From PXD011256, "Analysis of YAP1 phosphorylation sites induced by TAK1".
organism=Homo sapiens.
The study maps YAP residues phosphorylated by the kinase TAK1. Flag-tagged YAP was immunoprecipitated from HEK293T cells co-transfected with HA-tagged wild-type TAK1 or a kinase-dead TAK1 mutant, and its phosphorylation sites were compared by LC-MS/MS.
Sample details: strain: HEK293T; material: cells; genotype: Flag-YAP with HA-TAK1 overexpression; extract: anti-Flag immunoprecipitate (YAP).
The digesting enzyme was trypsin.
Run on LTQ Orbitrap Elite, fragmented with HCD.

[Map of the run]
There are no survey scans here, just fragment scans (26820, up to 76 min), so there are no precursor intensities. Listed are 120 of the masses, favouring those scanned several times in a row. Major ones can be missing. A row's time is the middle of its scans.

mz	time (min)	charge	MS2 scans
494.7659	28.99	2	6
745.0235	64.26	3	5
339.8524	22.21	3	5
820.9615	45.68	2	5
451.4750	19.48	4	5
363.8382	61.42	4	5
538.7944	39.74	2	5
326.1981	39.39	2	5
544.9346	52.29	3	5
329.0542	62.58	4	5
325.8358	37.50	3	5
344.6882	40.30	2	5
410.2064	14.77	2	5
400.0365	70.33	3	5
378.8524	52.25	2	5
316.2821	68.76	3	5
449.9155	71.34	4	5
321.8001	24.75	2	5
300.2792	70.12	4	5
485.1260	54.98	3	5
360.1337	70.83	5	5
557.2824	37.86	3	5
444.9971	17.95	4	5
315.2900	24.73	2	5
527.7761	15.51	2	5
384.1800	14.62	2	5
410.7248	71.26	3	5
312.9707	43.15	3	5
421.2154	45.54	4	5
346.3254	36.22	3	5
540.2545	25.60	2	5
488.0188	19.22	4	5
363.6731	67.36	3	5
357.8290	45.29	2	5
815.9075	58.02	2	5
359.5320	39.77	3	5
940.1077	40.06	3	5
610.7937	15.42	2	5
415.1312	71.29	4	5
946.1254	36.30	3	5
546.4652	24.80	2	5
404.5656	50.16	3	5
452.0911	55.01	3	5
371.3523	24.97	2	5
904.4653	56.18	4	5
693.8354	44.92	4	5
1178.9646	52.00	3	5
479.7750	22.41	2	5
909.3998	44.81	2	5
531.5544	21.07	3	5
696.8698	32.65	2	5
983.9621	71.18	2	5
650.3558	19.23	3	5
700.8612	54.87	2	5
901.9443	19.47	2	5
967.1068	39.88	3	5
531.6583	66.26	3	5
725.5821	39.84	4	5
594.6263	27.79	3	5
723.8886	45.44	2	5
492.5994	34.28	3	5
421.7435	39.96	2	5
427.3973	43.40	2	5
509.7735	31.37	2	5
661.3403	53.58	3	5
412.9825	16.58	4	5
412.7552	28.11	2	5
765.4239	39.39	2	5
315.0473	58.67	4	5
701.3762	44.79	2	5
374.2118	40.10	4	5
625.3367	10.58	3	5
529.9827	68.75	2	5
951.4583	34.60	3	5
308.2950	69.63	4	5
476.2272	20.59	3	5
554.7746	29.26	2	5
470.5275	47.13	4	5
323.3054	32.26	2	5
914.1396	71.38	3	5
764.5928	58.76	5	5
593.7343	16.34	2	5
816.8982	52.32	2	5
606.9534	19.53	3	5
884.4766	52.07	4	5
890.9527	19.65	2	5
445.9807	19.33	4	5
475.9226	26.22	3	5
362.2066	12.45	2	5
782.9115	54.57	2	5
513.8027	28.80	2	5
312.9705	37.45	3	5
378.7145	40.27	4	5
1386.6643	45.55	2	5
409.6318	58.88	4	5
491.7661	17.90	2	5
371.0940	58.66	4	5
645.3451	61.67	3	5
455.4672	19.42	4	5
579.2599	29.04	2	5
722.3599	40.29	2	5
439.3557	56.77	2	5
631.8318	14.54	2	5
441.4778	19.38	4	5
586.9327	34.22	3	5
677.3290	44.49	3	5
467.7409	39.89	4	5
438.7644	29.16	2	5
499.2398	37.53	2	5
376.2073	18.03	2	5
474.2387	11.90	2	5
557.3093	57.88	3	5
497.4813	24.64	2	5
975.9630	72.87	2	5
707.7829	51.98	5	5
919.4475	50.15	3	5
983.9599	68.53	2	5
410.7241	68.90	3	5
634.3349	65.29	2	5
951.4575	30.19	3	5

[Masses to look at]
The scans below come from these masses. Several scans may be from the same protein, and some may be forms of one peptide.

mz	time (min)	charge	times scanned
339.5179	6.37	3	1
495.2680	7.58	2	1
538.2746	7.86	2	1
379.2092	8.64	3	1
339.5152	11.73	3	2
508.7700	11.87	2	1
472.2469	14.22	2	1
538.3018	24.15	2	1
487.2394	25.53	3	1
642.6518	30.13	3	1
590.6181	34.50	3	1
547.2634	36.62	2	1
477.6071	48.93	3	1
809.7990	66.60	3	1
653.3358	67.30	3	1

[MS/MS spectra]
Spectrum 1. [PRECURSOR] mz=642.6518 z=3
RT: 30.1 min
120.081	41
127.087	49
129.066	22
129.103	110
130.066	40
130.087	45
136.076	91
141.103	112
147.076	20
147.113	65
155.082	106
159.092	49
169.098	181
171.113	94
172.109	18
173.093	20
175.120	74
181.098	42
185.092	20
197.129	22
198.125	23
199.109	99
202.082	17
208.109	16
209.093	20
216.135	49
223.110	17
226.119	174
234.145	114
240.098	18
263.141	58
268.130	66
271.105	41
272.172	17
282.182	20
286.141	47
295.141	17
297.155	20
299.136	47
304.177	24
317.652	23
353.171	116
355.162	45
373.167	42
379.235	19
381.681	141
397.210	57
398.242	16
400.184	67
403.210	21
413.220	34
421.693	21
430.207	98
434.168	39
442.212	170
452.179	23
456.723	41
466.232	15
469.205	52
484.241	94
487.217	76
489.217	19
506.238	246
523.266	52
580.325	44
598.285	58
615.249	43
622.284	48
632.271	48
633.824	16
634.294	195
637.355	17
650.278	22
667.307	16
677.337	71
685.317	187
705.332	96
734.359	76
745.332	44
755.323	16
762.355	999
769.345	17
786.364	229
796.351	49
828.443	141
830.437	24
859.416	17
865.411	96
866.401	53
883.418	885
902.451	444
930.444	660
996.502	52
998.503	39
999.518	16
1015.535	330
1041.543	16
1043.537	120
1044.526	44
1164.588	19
Ions assigned: 147.113 y1 +K, 234.145 y2 +S, 397.210 y3 +Y, 199.109 y3(2+), 484.241 y4 +S, 598.285 y5 +N, 685.317 y6 +S, 786.364 y7 +T, 883.418 y8 +P, 442.212 y8(2+), 996.502 y9 +I, 1164.588 y11 +PA, 304.177 b2 +RF, 506.238 b4 +SD, 634.294 b5 +Q, 317.652 b5(2+), 705.332 b6 +A, 353.171 b6(2+), 762.355 b7 +G, 381.681 b7(2+), 859.416 b8 +P, 430.207 b8(2+), 930.444 b9 +A, 1043.537 b10 +I, 129.103 y1-18, 130.087 y1-17, 216.135 y2-18, 466.232 y4-18, 667.307 y6-18, 769.345 y7-17, 865.411 y8-18, 745.332 b7-17, 373.167 b7-17(2+), 421.693 b8-17(2+), 456.723 b9-18(2+), 677.337 a6, 734.359 a7, 902.451 a9, 1015.535 a10, 127.087 internal GP-28, 129.066 internal AG, 141.103 internal PA-28, 155.082 internal GP, 169.098 internal PA, 202.082 internal SN, 226.119 internal AGP, 268.130 internal PTS-18, 282.182 internal PAI, 286.141 internal PTS, 297.155 internal AGPA, 379.235 internal PAIP, 400.184 internal PTSN, 452.179 internal SNSY, 487.217 internal PTSNS, 650.278 internal PTSNSY, 120.081 immonium F, 136.076 immonium Y
Ranked matches:
  RFSDQAGPAIPTSNSYSK: very high, 99%
From: a variant or close relative of Serine/threonine-protein kinase MARK2 (MARK2, Q7KZI7)

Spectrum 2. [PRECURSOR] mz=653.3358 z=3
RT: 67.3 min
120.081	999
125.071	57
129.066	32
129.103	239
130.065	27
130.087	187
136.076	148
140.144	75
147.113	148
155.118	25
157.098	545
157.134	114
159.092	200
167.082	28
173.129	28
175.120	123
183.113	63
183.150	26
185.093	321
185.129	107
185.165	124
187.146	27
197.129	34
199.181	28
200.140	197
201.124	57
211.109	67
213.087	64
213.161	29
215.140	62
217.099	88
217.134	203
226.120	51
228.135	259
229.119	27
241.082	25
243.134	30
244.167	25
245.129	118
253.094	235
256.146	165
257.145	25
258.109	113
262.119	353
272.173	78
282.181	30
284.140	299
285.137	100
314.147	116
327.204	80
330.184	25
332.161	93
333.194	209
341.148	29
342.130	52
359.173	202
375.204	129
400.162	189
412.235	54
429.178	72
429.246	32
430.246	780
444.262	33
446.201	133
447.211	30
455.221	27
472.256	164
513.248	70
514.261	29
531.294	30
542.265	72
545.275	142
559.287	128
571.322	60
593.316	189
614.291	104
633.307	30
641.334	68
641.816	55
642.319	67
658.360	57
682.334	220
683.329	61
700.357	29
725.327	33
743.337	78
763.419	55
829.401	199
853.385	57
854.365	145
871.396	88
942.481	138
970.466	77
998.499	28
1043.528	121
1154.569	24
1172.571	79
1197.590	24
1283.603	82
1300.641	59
Ions assigned: 147.113 y1 +K, 333.194 y2 +W, 430.246 y3 +P, 545.275 y4 +D, 682.334 y5 +H, 829.401 y6 +F, 942.481 y7 +L, 1043.528 y8 +T, 1172.571 y9 +E, 1300.641 y10 +Q, 700.357 y11(2+) +V, 185.093 b2 +SP, 332.161 b3 +F, 446.201 b4 +N, 559.287 b5 +L, 658.360 b6 +V, 129.103 y1-18, 130.087 y1-17, 412.235 y3-18, 1154.569 y9-18, 1283.603 y10-17, 641.816 y10-18(2+), 167.082 b2-18, 314.147 b3-18, 429.178 b4-17, 542.265 b5-17, 641.334 b6-17, 998.499 b9-18, 157.098 a2, 531.294 a5, 185.165 internal LV-28, 187.146 internal TL-28, 197.129 internal TL-18, 200.140 internal NL-28, 213.087 internal DP, 213.161 internal LV, 215.140 internal TL, 217.134 internal PF-28, 228.135 internal NL, 245.129 internal PF, 253.094 internal HD, 256.146 internal PW-28, 258.109 internal QE, 262.119 internal FN, 284.140 internal PW, 285.137 internal FH, 327.204 internal NLV, 359.173 internal PFN, 375.204 internal FNL, 400.162 internal FHD, 472.256 internal PFNL, 513.248 internal LFHD, 571.322 internal PFNLV, 120.081 immonium F, 159.092 immonium W, 642.319 y10-18(2+) isotope
Ranked matches:
  SPFNLVQETLFHDPWK: very high, 99%
From: Methyl-CpG-binding domain protein 4 (MBD4, O95243)

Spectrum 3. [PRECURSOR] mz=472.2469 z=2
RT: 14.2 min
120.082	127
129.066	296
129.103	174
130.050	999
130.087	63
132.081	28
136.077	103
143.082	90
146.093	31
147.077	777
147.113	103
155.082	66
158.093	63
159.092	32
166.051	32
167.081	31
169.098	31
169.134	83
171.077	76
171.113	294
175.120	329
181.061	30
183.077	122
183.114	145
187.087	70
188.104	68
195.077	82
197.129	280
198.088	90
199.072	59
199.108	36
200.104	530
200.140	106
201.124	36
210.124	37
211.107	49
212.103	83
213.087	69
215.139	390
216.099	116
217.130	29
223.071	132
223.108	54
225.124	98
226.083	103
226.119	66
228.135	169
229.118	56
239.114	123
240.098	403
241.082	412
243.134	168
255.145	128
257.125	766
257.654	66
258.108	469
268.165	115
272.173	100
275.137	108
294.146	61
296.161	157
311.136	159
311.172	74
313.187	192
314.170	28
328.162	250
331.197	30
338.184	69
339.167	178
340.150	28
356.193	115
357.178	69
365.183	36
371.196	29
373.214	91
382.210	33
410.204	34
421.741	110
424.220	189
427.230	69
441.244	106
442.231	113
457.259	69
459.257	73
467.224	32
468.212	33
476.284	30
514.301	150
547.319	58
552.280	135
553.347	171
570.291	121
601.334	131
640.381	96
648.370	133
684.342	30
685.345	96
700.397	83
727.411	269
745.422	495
Ions assigned: 175.120 y1 +R, 514.301 y4 +PIE, 257.654 y4(2+), 601.334 y5 +S, 700.397 y6 +V, 158.093 y1-17, 226.083 b2-18, 216.099 a2
Ranked matches:
  QDVSPIER: high, 90%
From: Zinc finger protein 226 (ZNF226, Q9NYT6)

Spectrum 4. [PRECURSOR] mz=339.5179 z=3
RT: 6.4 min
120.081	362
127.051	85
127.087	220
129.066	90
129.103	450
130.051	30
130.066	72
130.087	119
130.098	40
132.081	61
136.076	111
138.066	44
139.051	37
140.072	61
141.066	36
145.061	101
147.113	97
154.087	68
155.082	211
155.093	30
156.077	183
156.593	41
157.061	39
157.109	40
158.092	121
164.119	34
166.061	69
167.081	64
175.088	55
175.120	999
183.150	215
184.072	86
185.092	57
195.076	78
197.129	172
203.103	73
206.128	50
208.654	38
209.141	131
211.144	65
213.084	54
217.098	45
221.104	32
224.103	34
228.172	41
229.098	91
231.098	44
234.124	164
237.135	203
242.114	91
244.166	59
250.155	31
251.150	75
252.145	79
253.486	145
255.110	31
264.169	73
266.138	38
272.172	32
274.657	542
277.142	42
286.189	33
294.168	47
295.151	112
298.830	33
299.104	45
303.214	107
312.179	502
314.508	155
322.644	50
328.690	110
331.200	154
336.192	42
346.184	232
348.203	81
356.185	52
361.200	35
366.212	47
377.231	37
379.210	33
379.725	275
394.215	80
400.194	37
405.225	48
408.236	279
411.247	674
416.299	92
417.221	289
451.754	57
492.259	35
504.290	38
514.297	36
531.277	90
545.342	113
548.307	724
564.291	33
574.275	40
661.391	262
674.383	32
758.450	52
Ions assigned: 175.120 y1 +R, 416.299 y3 +KL, 208.654 y3(2+), 545.342 y4 +E, 758.450 y6 +VN, 379.725 y6(2+), 157.109 y1-18, 158.092 y1-17, 264.169 y4-18(2+), 231.098 a2
Ranked matches:
  EEVNEKLR: low, 40%
From: Phosphatidylinositol 3-kinase regulatory subunit alpha (PIK3R1, P27986) (or a close relative), if the peptide is right

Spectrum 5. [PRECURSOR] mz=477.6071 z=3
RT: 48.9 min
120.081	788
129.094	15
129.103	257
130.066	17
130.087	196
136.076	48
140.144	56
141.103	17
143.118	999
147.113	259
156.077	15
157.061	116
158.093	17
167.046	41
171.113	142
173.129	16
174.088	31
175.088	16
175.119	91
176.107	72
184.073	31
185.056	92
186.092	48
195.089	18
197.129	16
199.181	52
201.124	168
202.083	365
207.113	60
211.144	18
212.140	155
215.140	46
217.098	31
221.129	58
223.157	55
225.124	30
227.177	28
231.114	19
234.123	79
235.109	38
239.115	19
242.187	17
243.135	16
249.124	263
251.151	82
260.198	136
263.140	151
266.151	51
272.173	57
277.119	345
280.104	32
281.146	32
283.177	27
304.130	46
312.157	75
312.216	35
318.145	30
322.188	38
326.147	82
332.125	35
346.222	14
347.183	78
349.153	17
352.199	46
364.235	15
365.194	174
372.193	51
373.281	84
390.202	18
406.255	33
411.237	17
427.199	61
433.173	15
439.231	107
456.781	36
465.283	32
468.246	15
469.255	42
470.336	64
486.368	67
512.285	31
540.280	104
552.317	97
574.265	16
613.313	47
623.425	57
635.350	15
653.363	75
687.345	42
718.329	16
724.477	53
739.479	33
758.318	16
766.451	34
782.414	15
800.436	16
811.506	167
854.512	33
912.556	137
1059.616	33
Ions assigned: 147.113 y1 +K, 260.198 y2 +L, 373.281 y3 +L, 486.368 y4 +L, 623.425 y5 +H, 312.216 y5(2+), 724.477 y6 +T, 811.506 y7 +S, 406.255 y7(2+), 912.556 y8 +T, 456.781 y8(2+), 1059.616 y9 +F, 171.113 b2 +GL, 372.193 b4 +SN, 129.103 y1-18, 130.087 y1-17, 242.187 y2-18, 143.118 a2, 326.147 internal STH, 349.153 internal SNF, 352.199 internal THL, 364.235 internal HLL, 439.231 internal STHL, 465.283 internal THLL, 120.081 immonium F
Ranked matches:
  GLSNFTSTHLLLK: very high, 99%
From: Methyl-CpG-binding domain protein 4 (MBD4, O95243)

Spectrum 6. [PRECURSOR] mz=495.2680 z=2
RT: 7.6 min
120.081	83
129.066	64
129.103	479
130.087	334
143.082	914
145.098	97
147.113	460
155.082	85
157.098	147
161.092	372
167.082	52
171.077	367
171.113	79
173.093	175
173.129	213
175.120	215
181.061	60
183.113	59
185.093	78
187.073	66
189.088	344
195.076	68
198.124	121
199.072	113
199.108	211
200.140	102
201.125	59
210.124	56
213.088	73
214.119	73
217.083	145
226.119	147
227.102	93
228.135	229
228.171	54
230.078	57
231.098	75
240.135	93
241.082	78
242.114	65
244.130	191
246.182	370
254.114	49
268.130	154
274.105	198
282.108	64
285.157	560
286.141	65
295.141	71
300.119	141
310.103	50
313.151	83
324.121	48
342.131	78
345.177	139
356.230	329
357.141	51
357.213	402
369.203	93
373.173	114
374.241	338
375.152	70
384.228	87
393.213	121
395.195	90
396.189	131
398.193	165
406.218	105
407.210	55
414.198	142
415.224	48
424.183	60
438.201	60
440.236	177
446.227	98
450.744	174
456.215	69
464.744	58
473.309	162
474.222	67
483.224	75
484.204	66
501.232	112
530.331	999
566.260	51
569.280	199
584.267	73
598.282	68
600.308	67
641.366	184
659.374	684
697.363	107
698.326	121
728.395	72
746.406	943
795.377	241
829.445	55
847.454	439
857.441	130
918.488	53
Ions assigned: 147.113 y1 +K, 246.182 y2 +V, 374.241 y3 +Q, 473.309 y4 +V, 530.331 y5 +G, 659.374 y6 +E, 746.406 y7 +S, 847.454 y8 +T, 918.488 y9 +A, 143.082 b2 +AA, 244.130 b3 +T, 129.103 y1-18, 130.087 y1-17, 228.171 y2-18, 356.230 y3-18, 357.213 y3-17, 641.366 y6-18, 728.395 y7-18, 829.445 y8-18, 415.224 y8-18(2+), 450.744 y9-18(2+), 226.119 b3-18, 313.151 b4-18, 598.282 b7-18, 145.098 internal AT-28, 155.082 internal AT-18, 157.098 internal GV, 161.092 internal TS-28, 171.077 internal TS-18, 173.093 internal AT, 187.073 internal EG, 189.088 internal TS, 199.072 internal SE-18, 200.140 internal VQ-28, 217.083 internal SE, 228.135 internal VQ, 268.130 internal EGV-18, 274.105 internal SEG, 285.157 internal GVQ, 286.141 internal EGV, 373.173 internal SEGV, 375.152 internal TSEG, 384.228 internal GVQV, 414.198 internal EGVQ
Ranked matches:
  AATSEGVQVK: very high, 99%
From: Methyl-CpG-binding protein 2 (MECP2, P51608)

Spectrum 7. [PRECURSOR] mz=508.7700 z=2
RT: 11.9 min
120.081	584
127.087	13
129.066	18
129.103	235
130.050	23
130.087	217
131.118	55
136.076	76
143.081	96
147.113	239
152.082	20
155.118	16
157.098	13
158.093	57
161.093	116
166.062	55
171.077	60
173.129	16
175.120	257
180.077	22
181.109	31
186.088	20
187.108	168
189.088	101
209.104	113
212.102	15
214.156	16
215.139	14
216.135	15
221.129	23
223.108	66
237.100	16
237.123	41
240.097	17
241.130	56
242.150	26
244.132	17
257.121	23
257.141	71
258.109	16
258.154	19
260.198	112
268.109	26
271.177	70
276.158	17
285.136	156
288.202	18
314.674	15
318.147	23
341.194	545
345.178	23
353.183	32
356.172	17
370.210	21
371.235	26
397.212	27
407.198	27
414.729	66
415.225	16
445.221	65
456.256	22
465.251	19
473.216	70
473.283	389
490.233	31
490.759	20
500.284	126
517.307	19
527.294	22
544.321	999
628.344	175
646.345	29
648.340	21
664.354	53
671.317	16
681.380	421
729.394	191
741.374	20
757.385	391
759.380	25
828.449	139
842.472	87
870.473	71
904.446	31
Ions assigned: 175.120 y1 +R, 288.202 y2 +L, 473.283 y4 +GQ, 544.321 y5 +A, 681.380 y6 +H, 341.194 y6(2+), 828.449 y7 +F, 414.729 y7(2+), 465.251 y8(2+) +T, 189.088 b2 +ST, 473.216 b4 +FH, 158.093 y1-17, 271.177 y2-17, 456.256 y4-17, 527.294 y5-17, 664.354 y6-17, 171.077 b2-18, 318.147 b3-18, 161.093 a2, 445.221 a4, 129.066 internal AG, 181.109 internal HA-28, 186.088 internal GQ, 209.104 internal HA, 214.156 internal QL-28, 242.150 internal QL, 257.141 internal FH-28, 285.136 internal FH, 356.172 internal FHA, 370.210 internal AGQL, 120.081 immonium F
Ranked matches:
  STFHAGQLR: very high, 99%
From: Serine/threonine-protein kinase MARK2 (MARK2, Q7KZI7)
Another precursor seems to contribute: TRLEQELK, 2+, precursor 508.79. Ions: 147.113 y1, 258.154 b2, 260.198 y2, 500.284 b4, 628.344 b5, 646.345 y5, 757.385 b6, 870.473 b7

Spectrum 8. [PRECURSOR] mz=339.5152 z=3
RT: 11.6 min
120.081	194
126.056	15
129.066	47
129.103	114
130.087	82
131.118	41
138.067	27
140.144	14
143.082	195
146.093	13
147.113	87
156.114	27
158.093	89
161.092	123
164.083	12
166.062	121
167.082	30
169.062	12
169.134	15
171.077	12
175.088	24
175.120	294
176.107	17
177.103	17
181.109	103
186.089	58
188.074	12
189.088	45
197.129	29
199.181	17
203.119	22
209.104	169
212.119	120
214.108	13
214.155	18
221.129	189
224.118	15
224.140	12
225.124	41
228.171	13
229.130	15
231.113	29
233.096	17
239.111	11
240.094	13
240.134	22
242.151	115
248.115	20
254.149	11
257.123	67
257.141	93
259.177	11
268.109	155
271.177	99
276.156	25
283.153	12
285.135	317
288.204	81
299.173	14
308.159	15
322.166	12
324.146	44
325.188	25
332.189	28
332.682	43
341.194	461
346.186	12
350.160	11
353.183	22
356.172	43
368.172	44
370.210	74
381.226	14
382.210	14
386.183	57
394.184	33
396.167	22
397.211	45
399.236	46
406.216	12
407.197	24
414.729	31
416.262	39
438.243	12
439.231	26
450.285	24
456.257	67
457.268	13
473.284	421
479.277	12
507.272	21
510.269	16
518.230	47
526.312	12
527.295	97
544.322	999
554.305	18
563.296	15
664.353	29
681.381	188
Same neutral mass as scan 7, in a different charge state and at about the same time. Recurring here: that scan's b2, y1, y2, y4, y5, y6, y6(2+) and y7(2+).
Ions assigned: 175.120 y1 +R, 288.204 y2 +L, 416.262 y3 +Q, 473.284 y4 +G, 544.322 y5 +A, 681.381 y6 +H, 341.194 y6(2+), 414.729 y7(2+) +F, 189.088 b2 +ST, 158.093 y1-17, 271.177 y2-17, 399.236 y3-17, 456.257 y4-17, 527.295 y5-17, 664.353 y6-17, 332.682 y6-17(2+), 406.216 y7-17(2+), 171.077 b2-18, 161.092 a2, 308.159 a3, 129.066 internal AG, 181.109 internal HA-28, 186.089 internal GQ, 209.104 internal HA, 214.155 internal QL-28, 242.151 internal QL, 257.123 internal AGQ, 257.141 internal FH-28, 285.135 internal FH, 299.173 internal GQL, 356.172 internal FHA, 368.172 internal TFH-18, 370.210 internal AGQL, 386.183 internal TFH, 394.184 internal HAGQ, 120.081 immonium F
Ranked matches:
  STFHAGQLR: very high, 99%
From: Serine/threonine-protein kinase MARK2 (MARK2, Q7KZI7)

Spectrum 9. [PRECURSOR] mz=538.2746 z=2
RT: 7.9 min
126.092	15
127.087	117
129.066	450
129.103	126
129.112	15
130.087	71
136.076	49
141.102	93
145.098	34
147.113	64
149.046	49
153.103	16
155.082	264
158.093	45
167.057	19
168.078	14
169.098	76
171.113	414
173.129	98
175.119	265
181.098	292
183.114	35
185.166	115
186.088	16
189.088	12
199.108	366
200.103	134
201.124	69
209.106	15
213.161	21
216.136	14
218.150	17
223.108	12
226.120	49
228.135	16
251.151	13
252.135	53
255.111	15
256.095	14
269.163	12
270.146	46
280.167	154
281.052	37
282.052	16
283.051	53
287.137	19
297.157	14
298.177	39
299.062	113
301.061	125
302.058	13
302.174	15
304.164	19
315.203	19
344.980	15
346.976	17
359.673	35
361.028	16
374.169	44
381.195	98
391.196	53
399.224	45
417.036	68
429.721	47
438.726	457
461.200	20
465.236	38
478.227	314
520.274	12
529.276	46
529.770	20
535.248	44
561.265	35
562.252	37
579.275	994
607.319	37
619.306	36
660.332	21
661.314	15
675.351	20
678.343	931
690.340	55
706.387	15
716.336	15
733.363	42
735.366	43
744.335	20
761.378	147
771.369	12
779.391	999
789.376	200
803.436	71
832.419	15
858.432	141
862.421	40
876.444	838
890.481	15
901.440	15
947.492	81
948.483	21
Ions assigned: 175.119 y1 +R, 304.164 y2 +E, 391.196 y3 +S, 478.227 y4 +S, 579.275 y5 +T, 678.343 y6 +V, 779.391 y7 +T, 876.444 y8 +P, 438.726 y8(2+), 129.066 b2 +GA, 200.103 b3 +A, 297.157 b4 +P, 158.093 y1-17, 287.137 y2-17, 374.169 y3-17, 461.200 y4-17, 561.265 y5-18, 562.252 y5-17, 660.332 y6-18, 661.314 y6-17, 761.378 y7-18, 381.195 y7-18(2+), 858.432 y8-18, 429.721 y8-18(2+), 465.236 y9-18(2+), 269.163 a4, 141.102 internal AP-28, 169.098 internal AP, 171.113 internal PT-28, 173.129 internal TV-28, 181.098 internal PT-18, 183.114 internal TV-18, 189.088 internal TS, 199.108 internal PT, 201.124 internal TV, 252.135 internal APT-18, 270.146 internal APT, 280.167 internal PTV-18, 298.177 internal PTV, 302.174 internal TVT, 399.224 internal PTVT
Ranked matches:
  GAAPTVTSSER: very high, 99%
From: Methyl-CpG-binding domain protein 4 (MBD4, O95243)

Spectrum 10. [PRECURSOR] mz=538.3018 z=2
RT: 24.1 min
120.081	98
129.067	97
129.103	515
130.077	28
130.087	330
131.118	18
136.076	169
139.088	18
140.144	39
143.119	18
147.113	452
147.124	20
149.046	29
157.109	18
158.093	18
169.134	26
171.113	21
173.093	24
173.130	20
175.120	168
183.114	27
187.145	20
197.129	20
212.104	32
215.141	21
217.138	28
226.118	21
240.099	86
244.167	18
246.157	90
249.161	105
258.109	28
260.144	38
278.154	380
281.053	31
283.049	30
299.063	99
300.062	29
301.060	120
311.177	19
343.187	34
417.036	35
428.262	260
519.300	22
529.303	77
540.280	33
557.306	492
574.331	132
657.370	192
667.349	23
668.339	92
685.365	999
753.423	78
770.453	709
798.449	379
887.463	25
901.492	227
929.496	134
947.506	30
Ions assigned: 147.113 y1 +K, 278.154 y2 +M, 519.300 y4 +QI, 428.262 b4, 557.306 b5 +E, 685.365 b6 +Q, 343.187 b6(2+), 798.449 b7 +I, 929.496 b8 +M, 129.103 y1-18, 130.087 y1-17, 260.144 y2-18, 901.492 y8-18, 540.280 b5-17, 667.349 b6-18, 668.339 b6-17, 657.370 a6, 770.453 a7, 187.145 internal TL-28, 197.129 internal TL-18, 215.141 internal TL, 240.099 internal EQ-18, 258.109 internal EQ
Ranked matches:
  RGTLEQIMK: very high, 98%
From: Serine/threonine-protein kinase MARK2 (MARK2, Q7KZI7) (or a close relative)

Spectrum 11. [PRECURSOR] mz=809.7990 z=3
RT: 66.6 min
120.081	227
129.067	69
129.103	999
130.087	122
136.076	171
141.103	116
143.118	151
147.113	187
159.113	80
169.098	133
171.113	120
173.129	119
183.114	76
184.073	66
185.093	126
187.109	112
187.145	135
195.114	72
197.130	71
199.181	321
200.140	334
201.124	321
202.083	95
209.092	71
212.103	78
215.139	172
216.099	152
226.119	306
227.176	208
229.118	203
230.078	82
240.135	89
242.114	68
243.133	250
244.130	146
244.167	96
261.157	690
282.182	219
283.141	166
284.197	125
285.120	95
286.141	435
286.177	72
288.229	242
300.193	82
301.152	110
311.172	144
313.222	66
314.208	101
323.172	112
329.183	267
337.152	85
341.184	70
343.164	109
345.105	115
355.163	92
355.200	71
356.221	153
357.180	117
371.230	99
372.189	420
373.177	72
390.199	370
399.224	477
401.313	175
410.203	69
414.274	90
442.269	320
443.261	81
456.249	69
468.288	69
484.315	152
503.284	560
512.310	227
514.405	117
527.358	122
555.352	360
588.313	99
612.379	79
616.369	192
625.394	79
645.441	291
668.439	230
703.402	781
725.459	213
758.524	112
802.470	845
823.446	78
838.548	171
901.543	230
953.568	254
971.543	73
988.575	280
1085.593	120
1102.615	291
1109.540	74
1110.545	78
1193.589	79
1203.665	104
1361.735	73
Ions assigned: no assignments
Ranked matches: unassigned

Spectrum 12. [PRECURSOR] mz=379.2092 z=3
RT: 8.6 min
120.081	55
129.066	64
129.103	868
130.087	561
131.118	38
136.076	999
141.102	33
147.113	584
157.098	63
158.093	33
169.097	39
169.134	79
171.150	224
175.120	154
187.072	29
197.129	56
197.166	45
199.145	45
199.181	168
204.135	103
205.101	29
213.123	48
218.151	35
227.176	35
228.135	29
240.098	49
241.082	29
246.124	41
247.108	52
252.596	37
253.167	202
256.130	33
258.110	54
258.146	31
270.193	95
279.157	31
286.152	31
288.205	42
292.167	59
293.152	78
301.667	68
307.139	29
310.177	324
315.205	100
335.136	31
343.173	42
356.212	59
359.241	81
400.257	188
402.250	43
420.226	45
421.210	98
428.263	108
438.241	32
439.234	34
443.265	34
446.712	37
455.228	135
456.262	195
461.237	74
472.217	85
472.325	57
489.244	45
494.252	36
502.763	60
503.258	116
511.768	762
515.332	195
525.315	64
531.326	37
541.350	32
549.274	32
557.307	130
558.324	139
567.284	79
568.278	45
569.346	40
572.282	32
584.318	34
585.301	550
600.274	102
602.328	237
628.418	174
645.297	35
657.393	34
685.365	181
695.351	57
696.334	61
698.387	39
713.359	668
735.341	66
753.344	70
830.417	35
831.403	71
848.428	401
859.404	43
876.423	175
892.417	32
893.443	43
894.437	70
Ions assigned: 175.120 y1 +R, 288.205 y2 +L, 359.241 y3 +A, 292.167 b2 +KY, 421.210 b3 +E, 549.274 b4 +Q, 848.428 b7 +EVA, 158.093 y1-17, 270.193 y2-18, 569.346 y5-18, 698.387 y6-17, 830.417 b7-18, 831.403 b7-17, 136.076 immonium Y
Ranked matches:
  KYEQEVALR: very high, 98%

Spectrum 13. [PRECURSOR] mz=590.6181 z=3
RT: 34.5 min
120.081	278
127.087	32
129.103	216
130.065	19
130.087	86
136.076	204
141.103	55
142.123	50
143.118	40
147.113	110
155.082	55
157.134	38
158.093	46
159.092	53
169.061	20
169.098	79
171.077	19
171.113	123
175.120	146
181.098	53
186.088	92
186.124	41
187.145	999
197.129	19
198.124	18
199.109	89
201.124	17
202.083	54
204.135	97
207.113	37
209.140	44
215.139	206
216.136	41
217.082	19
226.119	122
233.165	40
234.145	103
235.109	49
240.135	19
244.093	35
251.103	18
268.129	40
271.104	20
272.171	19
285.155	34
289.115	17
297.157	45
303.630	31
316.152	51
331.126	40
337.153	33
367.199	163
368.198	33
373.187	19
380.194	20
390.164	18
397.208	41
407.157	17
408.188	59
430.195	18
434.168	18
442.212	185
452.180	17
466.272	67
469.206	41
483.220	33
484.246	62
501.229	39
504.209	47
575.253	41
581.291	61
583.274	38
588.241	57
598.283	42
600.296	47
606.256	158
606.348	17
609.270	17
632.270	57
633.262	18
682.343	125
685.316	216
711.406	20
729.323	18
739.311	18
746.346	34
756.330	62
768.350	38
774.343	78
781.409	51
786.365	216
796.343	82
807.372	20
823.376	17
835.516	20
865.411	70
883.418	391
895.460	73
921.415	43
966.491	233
Relative to scan 1, the neutral mass is about 156.10 Da lighter. Recurring here: scan 1's y3, y3(2+), y4, y5, y6, y7, y8 and y8(2+). Shifted by that mass: that scan's b7 to 606.256 (b6 here), b9 to 774.343 (b8 here).
Ions assigned: 147.113 y1 +K, 234.145 y2 +S, 397.208 y3 +Y, 199.109 y3(2+), 484.246 y4 +S, 598.283 y5 +N, 685.316 y6 +S, 786.365 y7 +T, 883.418 y8 +P, 442.212 y8(2+), 235.109 b2 +FS, 606.256 b6, 774.343 b8 +PA, 129.103 y1-18, 130.087 y1-17, 216.136 y2-18, 768.350 y7-18, 865.411 y8-18, 588.241 b6-18, 756.330 b8-18, 207.113 a2, 746.346 a8, 226.119 internal AGP, 271.104 internal SNS-18, 289.115 internal SNS, 297.157 internal AGPA, 331.126 internal SDQ, 390.164 internal TSNS, 452.180 internal SNSY, 120.081 immonium F, 136.076 immonium Y
Ranked matches:
  FSDQAGPAIPTSNSYSK: very high, 99%
From: a variant or close relative of Serine/threonine-protein kinase MARK2 (MARK2, Q7KZI7)

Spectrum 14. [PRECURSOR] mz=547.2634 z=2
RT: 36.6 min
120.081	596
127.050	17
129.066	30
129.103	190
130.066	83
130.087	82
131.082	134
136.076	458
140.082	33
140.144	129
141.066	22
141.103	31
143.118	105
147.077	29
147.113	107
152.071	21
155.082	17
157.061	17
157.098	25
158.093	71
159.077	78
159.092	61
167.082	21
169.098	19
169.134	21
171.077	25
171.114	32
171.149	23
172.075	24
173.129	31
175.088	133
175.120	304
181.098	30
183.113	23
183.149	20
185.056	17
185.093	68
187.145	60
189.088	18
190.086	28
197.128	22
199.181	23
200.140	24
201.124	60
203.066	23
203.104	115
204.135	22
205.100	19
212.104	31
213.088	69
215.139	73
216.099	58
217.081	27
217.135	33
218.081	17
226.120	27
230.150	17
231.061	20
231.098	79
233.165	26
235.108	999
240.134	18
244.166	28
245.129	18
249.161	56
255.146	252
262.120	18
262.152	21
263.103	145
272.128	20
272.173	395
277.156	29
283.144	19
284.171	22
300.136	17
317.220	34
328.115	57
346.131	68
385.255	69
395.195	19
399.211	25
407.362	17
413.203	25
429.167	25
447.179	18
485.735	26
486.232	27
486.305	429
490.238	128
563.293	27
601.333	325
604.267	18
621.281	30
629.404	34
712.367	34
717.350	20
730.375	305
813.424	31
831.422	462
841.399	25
Ions assigned: 175.120 y1 +R, 272.173 y2 +P, 385.255 y3 +I, 486.305 y4 +T, 601.333 y5 +D, 730.375 y6 +E, 831.422 y7 +T, 263.103 b2 +DF, 158.093 y1-17, 255.146 y2-17, 712.367 y6-18, 235.108 a2, 187.145 internal TI-28, 189.088 internal DT-28, 197.128 internal TI-18, 203.104 internal TE-28, 213.088 internal TE-18, 215.139 internal TI, 217.081 internal DT, 231.098 internal TE, 120.081 immonium F
Ranked matches:
  DFTEDTIPR: very high, 99%
From: a variant or close relative of Methyl-CpG-binding domain protein 4 (MBD4, O95243)

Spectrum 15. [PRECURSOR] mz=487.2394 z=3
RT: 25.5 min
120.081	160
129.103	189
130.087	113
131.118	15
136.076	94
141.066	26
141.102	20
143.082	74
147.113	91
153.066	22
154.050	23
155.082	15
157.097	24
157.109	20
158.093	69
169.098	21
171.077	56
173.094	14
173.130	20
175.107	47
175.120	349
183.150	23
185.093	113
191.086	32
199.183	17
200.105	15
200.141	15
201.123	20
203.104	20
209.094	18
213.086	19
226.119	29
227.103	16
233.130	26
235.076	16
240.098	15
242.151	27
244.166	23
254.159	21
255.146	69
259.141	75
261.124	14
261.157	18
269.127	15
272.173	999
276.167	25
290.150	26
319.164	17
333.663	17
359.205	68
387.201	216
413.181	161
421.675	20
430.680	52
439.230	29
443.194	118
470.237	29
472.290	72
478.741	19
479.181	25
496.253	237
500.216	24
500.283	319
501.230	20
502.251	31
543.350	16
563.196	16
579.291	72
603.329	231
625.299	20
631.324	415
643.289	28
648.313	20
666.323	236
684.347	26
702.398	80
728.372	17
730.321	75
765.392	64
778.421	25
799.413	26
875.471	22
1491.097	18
Ions assigned: 175.120 y1 +R, 276.167 y2 +T, 439.230 y3 +Y, 496.253 y4 +G, 643.289 y5 +M[Oxidation], 730.321 y6 +S, 387.201 b3 +RTE, 500.283 b4 +L, 631.324 b5 +M, 157.109 y1-18, 158.093 y1-17, 259.141 y2-17, 579.291 y5-64, 666.323 y6-64, 765.392 y7-64, 799.413 b7-18, 359.205 a3, 472.290 a4, 603.329 a5, 136.076 immonium Y
Ranked matches:
  RTELMVSM[Oxidation]GYTR: very high, 99%
From: Serine/threonine-protein kinase MARK2 (MARK2, Q7KZI7)

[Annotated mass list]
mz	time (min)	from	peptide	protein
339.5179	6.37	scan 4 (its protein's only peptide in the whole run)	EEVNEKLR (only a guess)	PIK3R1 (or a close relative), if the peptide is right (rests on one peptide)
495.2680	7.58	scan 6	AATSEGVQVK	MECP2
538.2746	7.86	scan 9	GAAPTVTSSER	MBD4
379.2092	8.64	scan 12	KYEQEVALR	-
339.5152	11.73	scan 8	STFHAGQLR	MARK2
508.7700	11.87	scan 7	STFHAGQLR	MARK2
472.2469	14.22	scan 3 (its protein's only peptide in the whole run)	QDVSPIER	ZNF226 (rests on one peptide)
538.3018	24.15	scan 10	RGTLEQIMK	MARK2 (or a close relative)
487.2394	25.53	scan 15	RTELMVSM[Oxidation]GYTR	MARK2
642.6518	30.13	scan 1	RFSDQAGPAIPTSNSYSK	a variant or close relative of MARK2
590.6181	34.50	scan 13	FSDQAGPAIPTSNSYSK	a variant or close relative of MARK2
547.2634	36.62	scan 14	DFTEDTIPR	a variant or close relative of MBD4
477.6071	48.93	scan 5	GLSNFTSTHLLLK	MBD4
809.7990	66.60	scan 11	unassigned	-
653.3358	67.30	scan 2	SPFNLVQETLFHDPWK	MBD4

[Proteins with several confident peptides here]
- Scans 1, 7, 8, 10, 13 and 15: 5 peptides of Serine/threonine-protein kinase MARK2 (MARK2, Q7KZI7) or of its close relatives.
- Scans 2, 5, 9 and 14: 4 peptides of Methyl-CpG-binding domain protein 4 (MBD4, O95243) or of its close relatives.